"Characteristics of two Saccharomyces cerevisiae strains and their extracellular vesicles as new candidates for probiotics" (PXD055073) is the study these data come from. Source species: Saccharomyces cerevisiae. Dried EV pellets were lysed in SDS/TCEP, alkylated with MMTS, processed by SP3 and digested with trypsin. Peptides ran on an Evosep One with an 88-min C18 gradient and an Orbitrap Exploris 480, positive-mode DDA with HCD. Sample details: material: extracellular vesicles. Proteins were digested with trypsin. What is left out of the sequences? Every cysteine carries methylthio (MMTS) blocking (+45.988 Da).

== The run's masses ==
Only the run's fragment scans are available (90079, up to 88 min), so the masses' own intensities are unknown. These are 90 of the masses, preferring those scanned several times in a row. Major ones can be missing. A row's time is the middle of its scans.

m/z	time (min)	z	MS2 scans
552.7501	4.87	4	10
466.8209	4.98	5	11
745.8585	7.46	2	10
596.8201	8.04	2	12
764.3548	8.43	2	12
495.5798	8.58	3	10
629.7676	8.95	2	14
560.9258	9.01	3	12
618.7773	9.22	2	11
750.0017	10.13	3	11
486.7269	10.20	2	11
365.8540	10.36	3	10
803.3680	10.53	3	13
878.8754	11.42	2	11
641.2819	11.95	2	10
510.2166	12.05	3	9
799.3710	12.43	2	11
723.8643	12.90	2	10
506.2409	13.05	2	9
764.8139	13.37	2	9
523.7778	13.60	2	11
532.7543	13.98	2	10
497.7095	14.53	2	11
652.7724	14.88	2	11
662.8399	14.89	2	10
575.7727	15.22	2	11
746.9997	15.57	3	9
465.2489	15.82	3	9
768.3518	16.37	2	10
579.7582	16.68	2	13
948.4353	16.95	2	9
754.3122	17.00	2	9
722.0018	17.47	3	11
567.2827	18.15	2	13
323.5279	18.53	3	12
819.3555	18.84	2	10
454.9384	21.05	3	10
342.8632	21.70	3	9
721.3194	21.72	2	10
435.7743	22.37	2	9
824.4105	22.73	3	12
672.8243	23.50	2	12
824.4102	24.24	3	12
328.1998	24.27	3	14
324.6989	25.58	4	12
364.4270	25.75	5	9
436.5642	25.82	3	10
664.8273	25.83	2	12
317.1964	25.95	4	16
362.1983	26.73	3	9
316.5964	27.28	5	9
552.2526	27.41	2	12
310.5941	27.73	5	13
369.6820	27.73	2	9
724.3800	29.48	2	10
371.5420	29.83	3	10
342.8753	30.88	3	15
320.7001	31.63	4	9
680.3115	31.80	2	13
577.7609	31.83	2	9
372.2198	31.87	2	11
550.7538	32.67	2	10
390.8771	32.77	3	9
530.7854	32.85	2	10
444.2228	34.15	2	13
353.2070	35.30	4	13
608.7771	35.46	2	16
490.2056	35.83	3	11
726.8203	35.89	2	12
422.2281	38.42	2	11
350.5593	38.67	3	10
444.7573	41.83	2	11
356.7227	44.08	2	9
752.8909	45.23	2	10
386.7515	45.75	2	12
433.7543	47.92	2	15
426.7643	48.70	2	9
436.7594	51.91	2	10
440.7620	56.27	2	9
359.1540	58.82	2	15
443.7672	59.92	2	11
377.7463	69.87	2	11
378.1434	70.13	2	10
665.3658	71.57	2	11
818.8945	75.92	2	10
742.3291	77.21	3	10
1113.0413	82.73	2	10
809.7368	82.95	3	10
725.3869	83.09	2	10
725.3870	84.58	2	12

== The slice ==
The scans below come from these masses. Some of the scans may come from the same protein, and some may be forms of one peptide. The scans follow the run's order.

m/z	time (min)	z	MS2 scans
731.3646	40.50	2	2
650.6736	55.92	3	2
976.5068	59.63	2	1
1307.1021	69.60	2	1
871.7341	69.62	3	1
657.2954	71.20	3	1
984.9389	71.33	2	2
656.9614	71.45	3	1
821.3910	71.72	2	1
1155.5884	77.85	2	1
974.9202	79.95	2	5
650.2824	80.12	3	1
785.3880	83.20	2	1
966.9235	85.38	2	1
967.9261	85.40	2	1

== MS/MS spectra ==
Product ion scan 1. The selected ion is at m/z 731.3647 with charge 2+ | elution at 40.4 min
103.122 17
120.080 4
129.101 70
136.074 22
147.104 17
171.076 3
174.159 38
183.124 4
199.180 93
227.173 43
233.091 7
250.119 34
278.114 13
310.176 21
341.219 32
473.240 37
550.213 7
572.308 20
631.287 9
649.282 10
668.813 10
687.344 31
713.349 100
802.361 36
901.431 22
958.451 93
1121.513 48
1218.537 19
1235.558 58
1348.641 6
Sequences that fit:
1) LLNYGVDDVYYK (confident, 99%)
Explained peaks: 129.101 [y1-H2O] | 136.074 [immonium Y] | 199.180 [a2] | 227.173 [b2] | 250.119 [internal NY-CO] | 278.114 [internal NY] | 310.176 [y2] | 341.219 [b3] | 473.240 [y3] | 572.308 [y4] | 802.361 [y6] | 901.431 [y7] | 958.451 [y8] | 1121.513 [y9] | 1218.537 [y10-NH3] | 1235.558 [y10] | 1348.641 [y11]

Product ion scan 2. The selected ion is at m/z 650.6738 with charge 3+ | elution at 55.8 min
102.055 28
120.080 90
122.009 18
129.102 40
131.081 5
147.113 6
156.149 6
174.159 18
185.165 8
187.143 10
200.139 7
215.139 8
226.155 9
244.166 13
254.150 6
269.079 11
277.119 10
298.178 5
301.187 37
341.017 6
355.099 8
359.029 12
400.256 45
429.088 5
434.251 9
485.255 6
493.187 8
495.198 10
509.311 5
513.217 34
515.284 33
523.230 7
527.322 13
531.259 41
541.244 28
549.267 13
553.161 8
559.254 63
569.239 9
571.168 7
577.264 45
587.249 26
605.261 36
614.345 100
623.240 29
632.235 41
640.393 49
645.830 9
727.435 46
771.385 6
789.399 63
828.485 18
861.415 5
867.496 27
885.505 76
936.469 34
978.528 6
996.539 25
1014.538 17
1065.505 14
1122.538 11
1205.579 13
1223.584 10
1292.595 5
Sequences that fit:
1) KPLSTICFEGTIVDVGPK (confident, 99%)
Explained peaks: 102.055 [immonium E] | 120.080 [immonium F] | 129.102 [y1-H2O] | 147.113 [y1] | 187.143 [internal TI-CO] | 215.139 [internal TI] | 226.155 [b2] | 244.166 [y2] | 254.150 [internal VGP] | 277.119 [internal FE] | 298.178 [internal PLS] | 301.187 [y3] | 400.256 [y4] | 434.251 [y9-H2O(2+)] | 509.311 [b5-H2O] | 515.284 [y5] | 527.322 [b5] | 614.345 [y6] | 727.435 [y7] | 771.385 [b7-H2O] | 789.399 [b7] | 828.485 [y8] | 867.496 [y9-H2O] | 885.505 [y9] | 936.469 [b8] | 996.539 [y10-H2O] | 1014.538 [y10] | 1065.505 [b9] | 1122.538 [b10] | 1205.579 [b11-H2O] | 1223.584 [b11] | 1292.595 [y12-H2O]

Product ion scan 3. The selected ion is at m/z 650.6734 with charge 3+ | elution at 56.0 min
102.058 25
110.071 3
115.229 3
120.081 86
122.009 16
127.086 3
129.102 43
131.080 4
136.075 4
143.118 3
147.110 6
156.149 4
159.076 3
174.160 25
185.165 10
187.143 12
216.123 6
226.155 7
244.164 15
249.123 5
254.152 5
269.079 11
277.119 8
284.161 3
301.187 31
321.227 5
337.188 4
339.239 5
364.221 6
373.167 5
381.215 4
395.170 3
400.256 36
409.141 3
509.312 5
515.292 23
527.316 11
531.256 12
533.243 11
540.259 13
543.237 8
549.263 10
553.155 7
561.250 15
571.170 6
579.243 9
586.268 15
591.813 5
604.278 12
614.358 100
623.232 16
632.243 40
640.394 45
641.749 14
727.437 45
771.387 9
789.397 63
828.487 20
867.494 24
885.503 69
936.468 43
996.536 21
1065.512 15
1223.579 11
Same precursor as scan 2 and at about the same time. The peaks in common include scan 2's y1, y2, y3, y4, y6, y7, y8 and y9.
Sequences that fit:
1) KPLSTICFEGTIVDVGPK (confident, 99%)
Explained peaks: 120.081 [immonium F] | 129.102 [y1-H2O] | 131.080 [internal GT-CO] | 147.110 [y1] | 159.076 [internal GT] | 226.155 [b2] | 244.164 [y2] | 249.123 [internal FE-CO] | 254.152 [internal VGP] | 277.119 [internal FE] | 284.161 [y3-NH3] | 301.187 [y3] | 321.227 [b3-H2O] | 339.239 [b3] | 364.221 [y7(2+)] | 400.256 [y4] | 509.312 [b5-H2O] | 527.316 [b5] | 614.358 [y6] | 640.394 [b6] | 727.437 [y7] | 771.387 [b7-H2O] | 789.397 [b7] | 828.487 [y8] | 867.494 [y9-H2O] | 885.503 [y9] | 936.468 [b8] | 996.536 [y10-H2O] | 1065.512 [b9] | 1223.579 [b11]

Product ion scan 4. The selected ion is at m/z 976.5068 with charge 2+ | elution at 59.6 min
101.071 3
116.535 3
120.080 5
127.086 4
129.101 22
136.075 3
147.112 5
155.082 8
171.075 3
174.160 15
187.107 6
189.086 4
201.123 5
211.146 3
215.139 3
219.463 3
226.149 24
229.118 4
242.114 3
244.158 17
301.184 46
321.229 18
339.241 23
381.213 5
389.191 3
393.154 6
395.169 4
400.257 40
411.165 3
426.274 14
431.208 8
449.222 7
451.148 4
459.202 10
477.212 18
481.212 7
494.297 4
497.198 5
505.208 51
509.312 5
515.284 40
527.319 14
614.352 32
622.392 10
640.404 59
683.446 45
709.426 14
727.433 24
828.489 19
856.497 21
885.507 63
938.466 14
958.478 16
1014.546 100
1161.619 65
Sequences that fit:
1) KPLSTICFEGTIVDVGPK via the M+2 peak (confident, 99%)
Explained peaks: 120.080 [immonium F] | 127.086 [internal GP-CO] | 129.101 [y1-H2O] | 147.112 [y1] | 155.082 [internal GP] | 171.075 [internal ST-H2O] | 189.086 [internal ST] | 201.123 [internal LS] | 211.146 [internal PL] | 215.139 [internal TI] | 301.184 [y3] | 321.229 [b3-H2O] | 339.241 [b3] | 400.257 [y4] | 426.274 [b4] | 509.312 [b5-H2O] | 515.284 [y5] | 527.319 [b5] | 614.352 [y6] | 622.392 [b6-H2O] | 640.404 [b6] | 709.426 [y7-H2O] | 727.433 [y7] | 828.489 [y8] | 885.507 [y9] | 1014.546 [y10] | 1161.619 [y11]

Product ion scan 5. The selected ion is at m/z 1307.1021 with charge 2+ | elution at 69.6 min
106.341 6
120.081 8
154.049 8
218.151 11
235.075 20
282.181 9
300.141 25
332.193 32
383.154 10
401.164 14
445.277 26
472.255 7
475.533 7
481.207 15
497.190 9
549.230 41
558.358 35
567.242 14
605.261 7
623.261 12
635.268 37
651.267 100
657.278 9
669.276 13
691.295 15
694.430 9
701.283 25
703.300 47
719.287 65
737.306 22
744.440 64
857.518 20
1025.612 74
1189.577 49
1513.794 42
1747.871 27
Sequences that fit:
1) SM[+15.9949]PSDTSGSAYNQDMPAIWLLNAK (probable, 90%)
Explained peaks: 218.151 [y2] | 235.075 [b2] | 282.181 [internal PAI] | 332.193 [y3] | 401.164 [internal PSDT] | 445.277 [y4] | 558.358 [y5] | 694.430 [internal PAIWLL] | 744.440 [y6] | 857.518 [y7] | 1025.612 [y9] | 1513.794 [y13] | 1747.871 [y15]

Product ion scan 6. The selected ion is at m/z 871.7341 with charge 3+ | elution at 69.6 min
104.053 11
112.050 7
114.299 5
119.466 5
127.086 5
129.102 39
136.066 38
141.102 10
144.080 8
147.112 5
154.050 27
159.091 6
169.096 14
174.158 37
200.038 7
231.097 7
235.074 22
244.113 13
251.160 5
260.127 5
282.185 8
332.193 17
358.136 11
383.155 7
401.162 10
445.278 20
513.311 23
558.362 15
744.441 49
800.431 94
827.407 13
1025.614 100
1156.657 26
Same neutral mass as scan 5, at another charge and at about the same time. Recurring here: scan 5's b2, y3, y4, y5, y6 and y9.
Sequences that fit:
1) SM[+15.9949]PSDTSGSAYNQDMPAIWLLNAK (probable, 90%)
Explained peaks: 104.053 [immonium M] | 129.102 [y1-H2O] | 141.102 [internal PA-CO] | 147.112 [y1] | 159.091 [immonium W] | 169.096 [internal PA] | 235.074 [b2] | 332.193 [y3] | 358.136 [internal NQD] | 445.278 [y4] | 513.311 [y9(2+)] | 558.362 [y5] | 744.441 [y6] | 1025.614 [y9] | 1156.657 [y10]

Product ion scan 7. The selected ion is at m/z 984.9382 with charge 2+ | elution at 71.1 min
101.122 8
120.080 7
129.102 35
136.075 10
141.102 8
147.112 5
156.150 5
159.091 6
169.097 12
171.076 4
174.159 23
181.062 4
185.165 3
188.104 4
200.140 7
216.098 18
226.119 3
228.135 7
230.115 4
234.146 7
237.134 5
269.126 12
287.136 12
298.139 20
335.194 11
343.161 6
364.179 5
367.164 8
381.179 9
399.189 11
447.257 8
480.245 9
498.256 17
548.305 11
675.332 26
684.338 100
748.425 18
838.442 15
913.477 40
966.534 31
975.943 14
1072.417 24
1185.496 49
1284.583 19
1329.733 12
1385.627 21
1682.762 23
Sequences that fit:
1) QSAPAETVICDYFYTSK (confident, 99%)
Explained peaks: 120.080 [immonium F] | 129.102 [y1-H2O] | 136.075 [immonium Y] | 147.112 [y1] | 188.104 [a2] | 216.098 [b2] | 234.146 [y2] | 269.126 [b3-H2O] | 287.136 [b3] | 298.139 [internal PAE] | 335.194 [y3] | 367.164 [b4-NH3] | 399.189 [internal PAET] | 480.245 [y4-H2O] | 498.256 [y4] | 975.943 [precursor-H2O(2+)] | 1072.417 [y8] | 1185.496 [y9] | 1284.583 [y10] | 1385.627 [y11] | 1682.762 [y14]

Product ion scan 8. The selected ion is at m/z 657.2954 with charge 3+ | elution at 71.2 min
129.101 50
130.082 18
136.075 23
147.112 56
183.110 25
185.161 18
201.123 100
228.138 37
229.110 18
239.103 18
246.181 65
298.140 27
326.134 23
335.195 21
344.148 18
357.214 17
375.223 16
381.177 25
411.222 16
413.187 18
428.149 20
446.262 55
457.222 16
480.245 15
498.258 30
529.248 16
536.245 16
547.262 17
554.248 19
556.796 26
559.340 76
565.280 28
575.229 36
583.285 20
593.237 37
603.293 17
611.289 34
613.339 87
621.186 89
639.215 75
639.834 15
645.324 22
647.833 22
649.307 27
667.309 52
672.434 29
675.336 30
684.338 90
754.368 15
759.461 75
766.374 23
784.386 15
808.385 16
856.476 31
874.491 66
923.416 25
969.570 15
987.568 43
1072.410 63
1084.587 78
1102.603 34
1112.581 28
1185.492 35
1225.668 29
Sequences that fit:
1) QSAPAETVICDYFYTSK via the M+1 peak (confident, 99%)
Explained peaks: 129.101 [y1-H2O] | 136.075 [immonium Y] | 147.112 [y1] | 335.195 [y3] | 480.245 [y4-H2O] | 498.258 [y4] | 645.324 [y5] | 667.309 [b7-H2O] | 766.374 [b8-H2O] | 784.386 [b8] | 808.385 [y6] | 923.416 [y7] | 1072.410 [y8] | 1185.492 [y9]

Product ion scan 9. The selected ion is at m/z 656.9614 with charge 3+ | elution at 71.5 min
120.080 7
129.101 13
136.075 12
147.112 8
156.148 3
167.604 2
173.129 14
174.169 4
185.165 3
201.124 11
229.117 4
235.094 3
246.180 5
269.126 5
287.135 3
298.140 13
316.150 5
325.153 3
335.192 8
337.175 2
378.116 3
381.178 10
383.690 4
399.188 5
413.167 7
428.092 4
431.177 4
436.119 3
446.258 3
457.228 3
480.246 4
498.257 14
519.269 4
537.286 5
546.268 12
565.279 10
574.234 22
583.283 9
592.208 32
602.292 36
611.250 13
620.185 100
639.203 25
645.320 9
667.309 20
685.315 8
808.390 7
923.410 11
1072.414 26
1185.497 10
Same neutral mass as scan 7, at another charge and at about the same time. Shared peaks include scan 7's b3, y1, y3, y4, y8 and y9.
Sequences that fit:
1) QSAPAETVICDYFYTSK (confident, 99%)
Explained peaks: 120.080 [immonium F] | 129.101 [y1-H2O] | 136.075 [immonium Y] | 147.112 [y1] | 269.126 [b3-H2O] | 287.135 [b3] | 298.140 [internal PAE] | 335.192 [y3] | 378.116 [internal ICD] | 399.188 [internal PAET] | 428.092 [internal CDY] | 480.246 [y4-H2O] | 498.257 [y4] | 645.320 [y5] | 667.309 [b7-H2O] | 685.315 [b7] | 808.390 [y6] | 923.410 [y7] | 1072.414 [y8] | 1185.497 [y9]

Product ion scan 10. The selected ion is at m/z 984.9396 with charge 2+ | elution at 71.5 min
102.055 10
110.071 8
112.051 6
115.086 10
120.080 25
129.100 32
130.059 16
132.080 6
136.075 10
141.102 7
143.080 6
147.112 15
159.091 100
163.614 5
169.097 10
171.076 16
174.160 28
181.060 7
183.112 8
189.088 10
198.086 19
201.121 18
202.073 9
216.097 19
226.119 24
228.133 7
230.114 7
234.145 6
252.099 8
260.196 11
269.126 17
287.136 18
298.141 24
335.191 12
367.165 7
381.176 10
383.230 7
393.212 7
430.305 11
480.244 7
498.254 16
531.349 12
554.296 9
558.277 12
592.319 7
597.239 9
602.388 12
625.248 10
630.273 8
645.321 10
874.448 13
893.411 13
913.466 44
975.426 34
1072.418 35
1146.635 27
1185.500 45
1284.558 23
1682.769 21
The same neutral mass as scan 9, at another charge and at about the same time. Shared peaks include that scan's b3, y1, y3, y4, y5, y8 and y9.
Sequences that fit:
1) QSAPAETVICDYFYTSK (confident, 99%)
Explained peaks: 102.055 [immonium E] | 120.080 [immonium F] | 129.100 [y1-H2O] | 136.075 [immonium Y] | 147.112 [y1] | 198.086 [b2-H2O] | 216.097 [b2] | 234.145 [y2] | 269.126 [b3-H2O] | 287.136 [b3] | 298.141 [internal PAE] | 335.191 [y3] | 367.165 [b4-NH3] | 480.244 [y4-H2O] | 498.254 [y4] | 645.321 [y5] | 1072.418 [y8] | 1185.500 [y9] | 1284.558 [y10]

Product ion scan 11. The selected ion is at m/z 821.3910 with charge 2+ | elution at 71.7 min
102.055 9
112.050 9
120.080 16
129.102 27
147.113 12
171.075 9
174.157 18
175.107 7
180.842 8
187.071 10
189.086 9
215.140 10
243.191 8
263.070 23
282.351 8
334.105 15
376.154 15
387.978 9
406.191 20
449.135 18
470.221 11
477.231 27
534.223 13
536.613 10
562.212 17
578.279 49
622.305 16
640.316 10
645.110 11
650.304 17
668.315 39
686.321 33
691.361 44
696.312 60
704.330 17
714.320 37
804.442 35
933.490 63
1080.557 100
Sequences that fit:
1) GEM[+15.9949]DLFEILTAGSDK (confident, 99%)
Explained peaks: 102.055 [immonium E] | 120.080 [immonium F] | 129.102 [y1-H2O] | 147.113 [y1] | 187.071 [b2] | 215.140 [internal LT] | 263.070 [internal M[+15.9949]D] | 334.105 [b3] | 376.154 [internal M[+15.9949]DL] | 406.191 [y4] | 449.135 [b4] | 477.231 [y5] | 534.223 [a5] | 562.212 [b5] | 578.279 [y6] | 691.361 [y7] | 804.442 [y8] | 933.490 [y9] | 1080.557 [y10]

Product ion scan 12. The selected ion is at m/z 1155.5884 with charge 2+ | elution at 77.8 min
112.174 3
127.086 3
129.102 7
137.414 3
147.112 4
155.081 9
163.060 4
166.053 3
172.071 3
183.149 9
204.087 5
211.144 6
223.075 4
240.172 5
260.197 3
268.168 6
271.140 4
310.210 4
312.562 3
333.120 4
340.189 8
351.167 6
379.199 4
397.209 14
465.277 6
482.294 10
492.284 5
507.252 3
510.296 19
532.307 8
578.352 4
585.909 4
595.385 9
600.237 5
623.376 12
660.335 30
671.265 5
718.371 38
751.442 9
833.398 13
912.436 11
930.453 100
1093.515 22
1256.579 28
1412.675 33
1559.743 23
Sequences that fit:
1) GPIELLQFGVYYPN[+0.9840]GESNALK (confident, 99%)
Explained peaks: 127.086 [a2] | 129.102 [y1-H2O] | 147.112 [y1] | 155.081 [b2] | 183.149 [internal PI-CO] | 211.144 [internal PI] | 240.172 [a3] | 260.197 [y2] | 268.168 [b3] | 340.189 [internal PIE] | 379.199 [b4-H2O] | 397.209 [b4] | 482.294 [a5] | 492.284 [b5-H2O] | 510.296 [b5] | 532.307 [y5] | 595.385 [a6] | 623.376 [b6] | 718.371 [y7] | 751.442 [b7] | 833.398 [y8] | 912.436 [y9-H2O] | 930.453 [y9] | 1093.515 [y10] | 1256.579 [y11] | 1412.675 [y13] | 1559.743 [y14]

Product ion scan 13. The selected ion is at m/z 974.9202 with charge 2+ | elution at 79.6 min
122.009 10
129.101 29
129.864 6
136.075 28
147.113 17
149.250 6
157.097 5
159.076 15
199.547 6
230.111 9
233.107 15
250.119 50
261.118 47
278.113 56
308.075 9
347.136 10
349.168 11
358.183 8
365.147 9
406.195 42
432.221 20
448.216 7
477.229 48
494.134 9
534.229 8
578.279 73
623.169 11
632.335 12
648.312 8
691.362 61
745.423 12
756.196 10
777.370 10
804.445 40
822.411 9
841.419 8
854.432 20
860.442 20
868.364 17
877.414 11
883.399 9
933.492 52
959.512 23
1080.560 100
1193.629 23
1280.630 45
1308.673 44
Against scan 11, this peptide measures about 307.06 Da heavier. Recurring here: scan 11's y1, y4, y5, y6, y7, y8, y9 and y10. Shifted by that mass: scan 11's b2 to 494.134 (b5 here), b4 to 756.196 (b7 here).
Sequences that fit:
1) TGCGEM[+15.9949]DLFEILTAGSDK (confident, 99%)
Explained peaks: 129.101 [y1-H2O] | 147.113 [y1] | 159.076 [b2] | 230.111 [internal TAG] | 308.075 [b3] | 349.168 [y3] | 406.195 [y4] | 477.229 [y5] | 494.134 [b5] | 578.279 [y6] | 623.169 [b6-H2O] | 691.362 [y7] | 756.196 [b7] | 804.445 [y8] | 933.492 [y9] | 1080.560 [y10] | 1193.629 [y11] | 1308.673 [y12]

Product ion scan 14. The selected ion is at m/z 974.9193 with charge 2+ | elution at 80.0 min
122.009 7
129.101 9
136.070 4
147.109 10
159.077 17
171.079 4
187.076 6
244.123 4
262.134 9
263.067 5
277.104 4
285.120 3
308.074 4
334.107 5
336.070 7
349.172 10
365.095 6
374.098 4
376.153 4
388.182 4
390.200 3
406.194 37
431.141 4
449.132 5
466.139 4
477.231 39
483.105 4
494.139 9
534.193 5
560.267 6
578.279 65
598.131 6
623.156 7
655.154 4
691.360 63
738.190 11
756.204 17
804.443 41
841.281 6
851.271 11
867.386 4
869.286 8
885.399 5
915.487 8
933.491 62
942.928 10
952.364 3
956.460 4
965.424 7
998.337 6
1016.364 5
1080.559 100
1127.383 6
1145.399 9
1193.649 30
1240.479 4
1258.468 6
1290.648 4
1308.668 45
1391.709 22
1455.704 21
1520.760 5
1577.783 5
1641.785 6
The same precursor as scan 13 and at about the same time. Shared peaks include scan 13's y5, y6, y7, y8, y9, y10, y11 and y12.
Sequences that fit:
1) TGCGEM[+15.9949]DLFEILTAGSDK (confident, 99%)
Explained peaks: 129.101 [y1-H2O] | 159.077 [b2] | 308.074 [b3] | 334.107 [internal GEM[+15.9949]] | 336.070 [internal CGE] | 349.172 [y3] | 365.095 [b4] | 376.153 [internal M[+15.9949]DL] | 388.182 [y4-H2O] | 390.200 [internal LFE] | 406.194 [y4] | 449.132 [internal GEM[+15.9949]D] | 477.231 [y5] | 483.105 [internal CGEM[+15.9949]] | 494.139 [b5] | 560.267 [y6-H2O] | 578.279 [y6] | 623.156 [b6-H2O] | 691.360 [y7] | 738.190 [b7-H2O] | 756.204 [b7] | 804.443 [y8] | 851.271 [b8-H2O] | 869.286 [b8] | 915.487 [y9-H2O] | 933.491 [y9] | 942.928 [precursor-CH4SO(2+)] | 998.337 [b9-H2O] | 1016.364 [b9] | 1080.559 [y10] | 1127.383 [b10-H2O] | 1145.399 [b10] | 1193.649 [y11] | 1240.479 [b11-H2O] | 1290.648 [y12-H2O] | 1308.668 [y12] | 1391.709 [y13-CH4SO] | 1455.704 [y13] | 1520.760 [y14-CH4SO] | 1641.785 [y15]

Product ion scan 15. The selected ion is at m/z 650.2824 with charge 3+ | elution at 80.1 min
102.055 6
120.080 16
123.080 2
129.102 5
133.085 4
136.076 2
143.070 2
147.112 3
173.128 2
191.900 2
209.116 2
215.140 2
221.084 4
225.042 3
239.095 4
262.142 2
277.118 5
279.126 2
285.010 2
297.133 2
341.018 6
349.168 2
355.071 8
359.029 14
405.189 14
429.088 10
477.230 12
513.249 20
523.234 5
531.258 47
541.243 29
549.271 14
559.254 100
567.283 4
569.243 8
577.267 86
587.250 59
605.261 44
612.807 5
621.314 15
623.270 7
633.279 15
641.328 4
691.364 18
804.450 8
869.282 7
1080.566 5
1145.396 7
The same neutral mass as scan 13, in a different charge state and at about the same time. Shared peaks include that scan's y1, y3, y5, y7, y8 and y10.
Sequences that fit:
1) TGCGEM[+15.9949]DLFEILTAGSDK (probable, 90%)
Explained peaks: 102.055 [immonium E] | 120.080 [immonium F] | 129.102 [y1-H2O] | 147.112 [y1] | 262.142 [y2] | 349.168 [y3] | 477.230 [y5] | 691.364 [y7] | 804.450 [y8] | 869.282 [b8] | 1080.566 [y10] | 1145.396 [b10]

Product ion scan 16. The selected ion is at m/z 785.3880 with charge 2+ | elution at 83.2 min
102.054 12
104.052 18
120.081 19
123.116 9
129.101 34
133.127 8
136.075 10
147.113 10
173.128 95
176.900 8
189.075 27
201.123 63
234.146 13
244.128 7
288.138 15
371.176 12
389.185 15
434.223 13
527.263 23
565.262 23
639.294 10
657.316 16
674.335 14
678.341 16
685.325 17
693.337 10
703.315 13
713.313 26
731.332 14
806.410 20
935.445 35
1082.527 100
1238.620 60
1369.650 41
Sequences that fit:
1) TVMGVFEQLMEASK (confident, 99%)
Explained peaks: 102.054 [immonium E] | 104.052 [immonium M] | 120.081 [immonium F] | 129.101 [y1-H2O] | 147.113 [y1] | 173.128 [a2] | 201.123 [b2] | 234.146 [y2] | 288.138 [internal VMG] | 371.176 [b4-H2O] | 389.185 [b4] | 434.223 [y4] | 565.262 [y5] | 678.341 [y6] | 685.325 [y12(2+)] | 806.410 [y7] | 935.445 [y8] | 1082.527 [y9] | 1238.620 [y11] | 1369.650 [y12]

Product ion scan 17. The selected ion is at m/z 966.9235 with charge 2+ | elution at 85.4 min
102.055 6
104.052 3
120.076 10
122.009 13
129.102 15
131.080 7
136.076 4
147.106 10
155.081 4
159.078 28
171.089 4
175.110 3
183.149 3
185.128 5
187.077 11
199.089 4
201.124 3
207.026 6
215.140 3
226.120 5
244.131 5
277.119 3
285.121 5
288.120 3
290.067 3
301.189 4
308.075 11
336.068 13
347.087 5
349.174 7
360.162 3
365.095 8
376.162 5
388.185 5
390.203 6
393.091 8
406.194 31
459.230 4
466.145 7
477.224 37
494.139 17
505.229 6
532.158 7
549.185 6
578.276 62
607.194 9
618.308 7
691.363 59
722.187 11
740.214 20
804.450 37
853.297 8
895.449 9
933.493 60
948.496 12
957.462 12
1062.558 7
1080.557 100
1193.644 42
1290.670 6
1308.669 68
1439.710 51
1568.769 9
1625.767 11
Relative to scan 14, the neutral mass is about 15.99 Da lighter. The peaks in common include scan 14's y5, y6, y7, y8, y9, y10, y11 and y12. Moved by the same mass: that scan's b7 to 740.214, b8 to 853.297, y13 to 1439.710, y15 to 1625.767.
Sequences that fit:
1) TGCGEMDLFEILTAGSDK (confident, 99%)
Explained peaks: 102.055 [immonium E] | 104.052 [immonium M] | 129.102 [y1-H2O] | 131.080 [a2] | 159.078 [b2] | 207.026 [internal GC] | 215.140 [internal LT] | 244.131 [y2-H2O] | 277.119 [internal FE] | 290.067 [b3-H2O] | 308.075 [b3] | 336.068 [internal CGE] | 347.087 [b4-H2O] | 349.174 [y3] | 360.162 [internal MDL] | 365.095 [b4] | 388.185 [y4-H2O] | 390.203 [internal LFE] | 393.091 [internal GCGE] | 406.194 [y4] | 466.145 [a5] | 477.224 [y5] | 494.139 [b5] | 505.229 [internal DLFE] | 578.276 [y6] | 691.363 [y7] | 722.187 [b7-H2O] | 740.214 [b7] | 804.450 [y8] | 853.297 [b8] | 933.493 [y9] | 1062.558 [y10-H2O] | 1080.557 [y10] | 1193.644 [y11] | 1290.670 [y12-H2O] | 1308.669 [y12] | 1439.710 [y13] | 1568.769 [y14] | 1625.767 [y15]

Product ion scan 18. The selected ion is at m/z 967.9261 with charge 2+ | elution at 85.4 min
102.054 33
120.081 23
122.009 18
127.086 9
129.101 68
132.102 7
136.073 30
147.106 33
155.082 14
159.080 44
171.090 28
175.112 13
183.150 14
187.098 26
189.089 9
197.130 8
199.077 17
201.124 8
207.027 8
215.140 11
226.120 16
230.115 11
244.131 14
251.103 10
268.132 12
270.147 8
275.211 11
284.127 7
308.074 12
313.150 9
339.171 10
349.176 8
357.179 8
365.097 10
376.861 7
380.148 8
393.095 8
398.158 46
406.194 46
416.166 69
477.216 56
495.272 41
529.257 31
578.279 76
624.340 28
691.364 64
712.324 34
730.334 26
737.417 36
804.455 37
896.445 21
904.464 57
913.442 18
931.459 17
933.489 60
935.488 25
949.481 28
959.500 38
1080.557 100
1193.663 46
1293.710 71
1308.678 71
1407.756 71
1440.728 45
Sequences that fit:
1) TGCGEMDLFEILTAGSDK via the M+2 peak (confident, 99%)
Explained peaks: 102.054 [immonium E] | 120.081 [immonium F] | 129.101 [y1-H2O] | 230.115 [internal TAG] | 244.131 [y2-H2O] | 308.074 [b3] | 349.176 [y3] | 365.097 [b4] | 406.194 [y4] | 578.279 [y6] | 691.364 [y7] | 804.455 [y8] | 933.489 [y9] | 1080.557 [y10] | 1193.663 [y11] | 1308.678 [y12]

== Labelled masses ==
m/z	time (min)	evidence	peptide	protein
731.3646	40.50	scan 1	LLNYGVDDVYYK	ZPS1
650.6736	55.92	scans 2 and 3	KPLSTICFEGTIVDVGPK	ZPS1
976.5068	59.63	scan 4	KPLSTICFEGTIVDVGPK via the M+2 peak	ZPS1
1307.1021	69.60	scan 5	SM[+15.9949]PSDTSGSAYNQDMPAIWLLNAK	TOS1
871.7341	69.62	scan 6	SM[+15.9949]PSDTSGSAYNQDMPAIWLLNAK	TOS1
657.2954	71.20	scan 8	QSAPAETVICDYFYTSK via the M+1 peak	ZPS1
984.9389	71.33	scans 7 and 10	QSAPAETVICDYFYTSK	ZPS1
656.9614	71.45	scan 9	QSAPAETVICDYFYTSK	ZPS1
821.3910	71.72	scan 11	GEM[+15.9949]DLFEILTAGSDK	TOS1
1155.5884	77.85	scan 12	GPIELLQFGVYYPN[+0.9840]GESNALK	TOS1
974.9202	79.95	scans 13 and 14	TGCGEM[+15.9949]DLFEILTAGSDK	TOS1
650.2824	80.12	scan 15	TGCGEM[+15.9949]DLFEILTAGSDK	TOS1
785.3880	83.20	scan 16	TVMGVFEQLMEASK	ZPS1
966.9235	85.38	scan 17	TGCGEMDLFEILTAGSDK	TOS1
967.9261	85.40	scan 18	TGCGEMDLFEILTAGSDK via the M+2 peak	TOS1

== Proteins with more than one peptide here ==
- Scans 1, 2, 3, 4, 7, 8, 9, 10 and 16: 4 peptides of Protein ZPS1 (ZPS1, Q12512). These scans cover residues 82-93, 103-116 and 143-177 of its 249 residues.
- Scans 5, 6, 11, 12, 13, 14, 15, 17 and 18: 4 peptides of Probable circularly permuted 1,3-beta-glucanase TOS1 (TOS1, P38288). These scans cover residues 88-108, 328-351 and 368-385 of its 455 residues.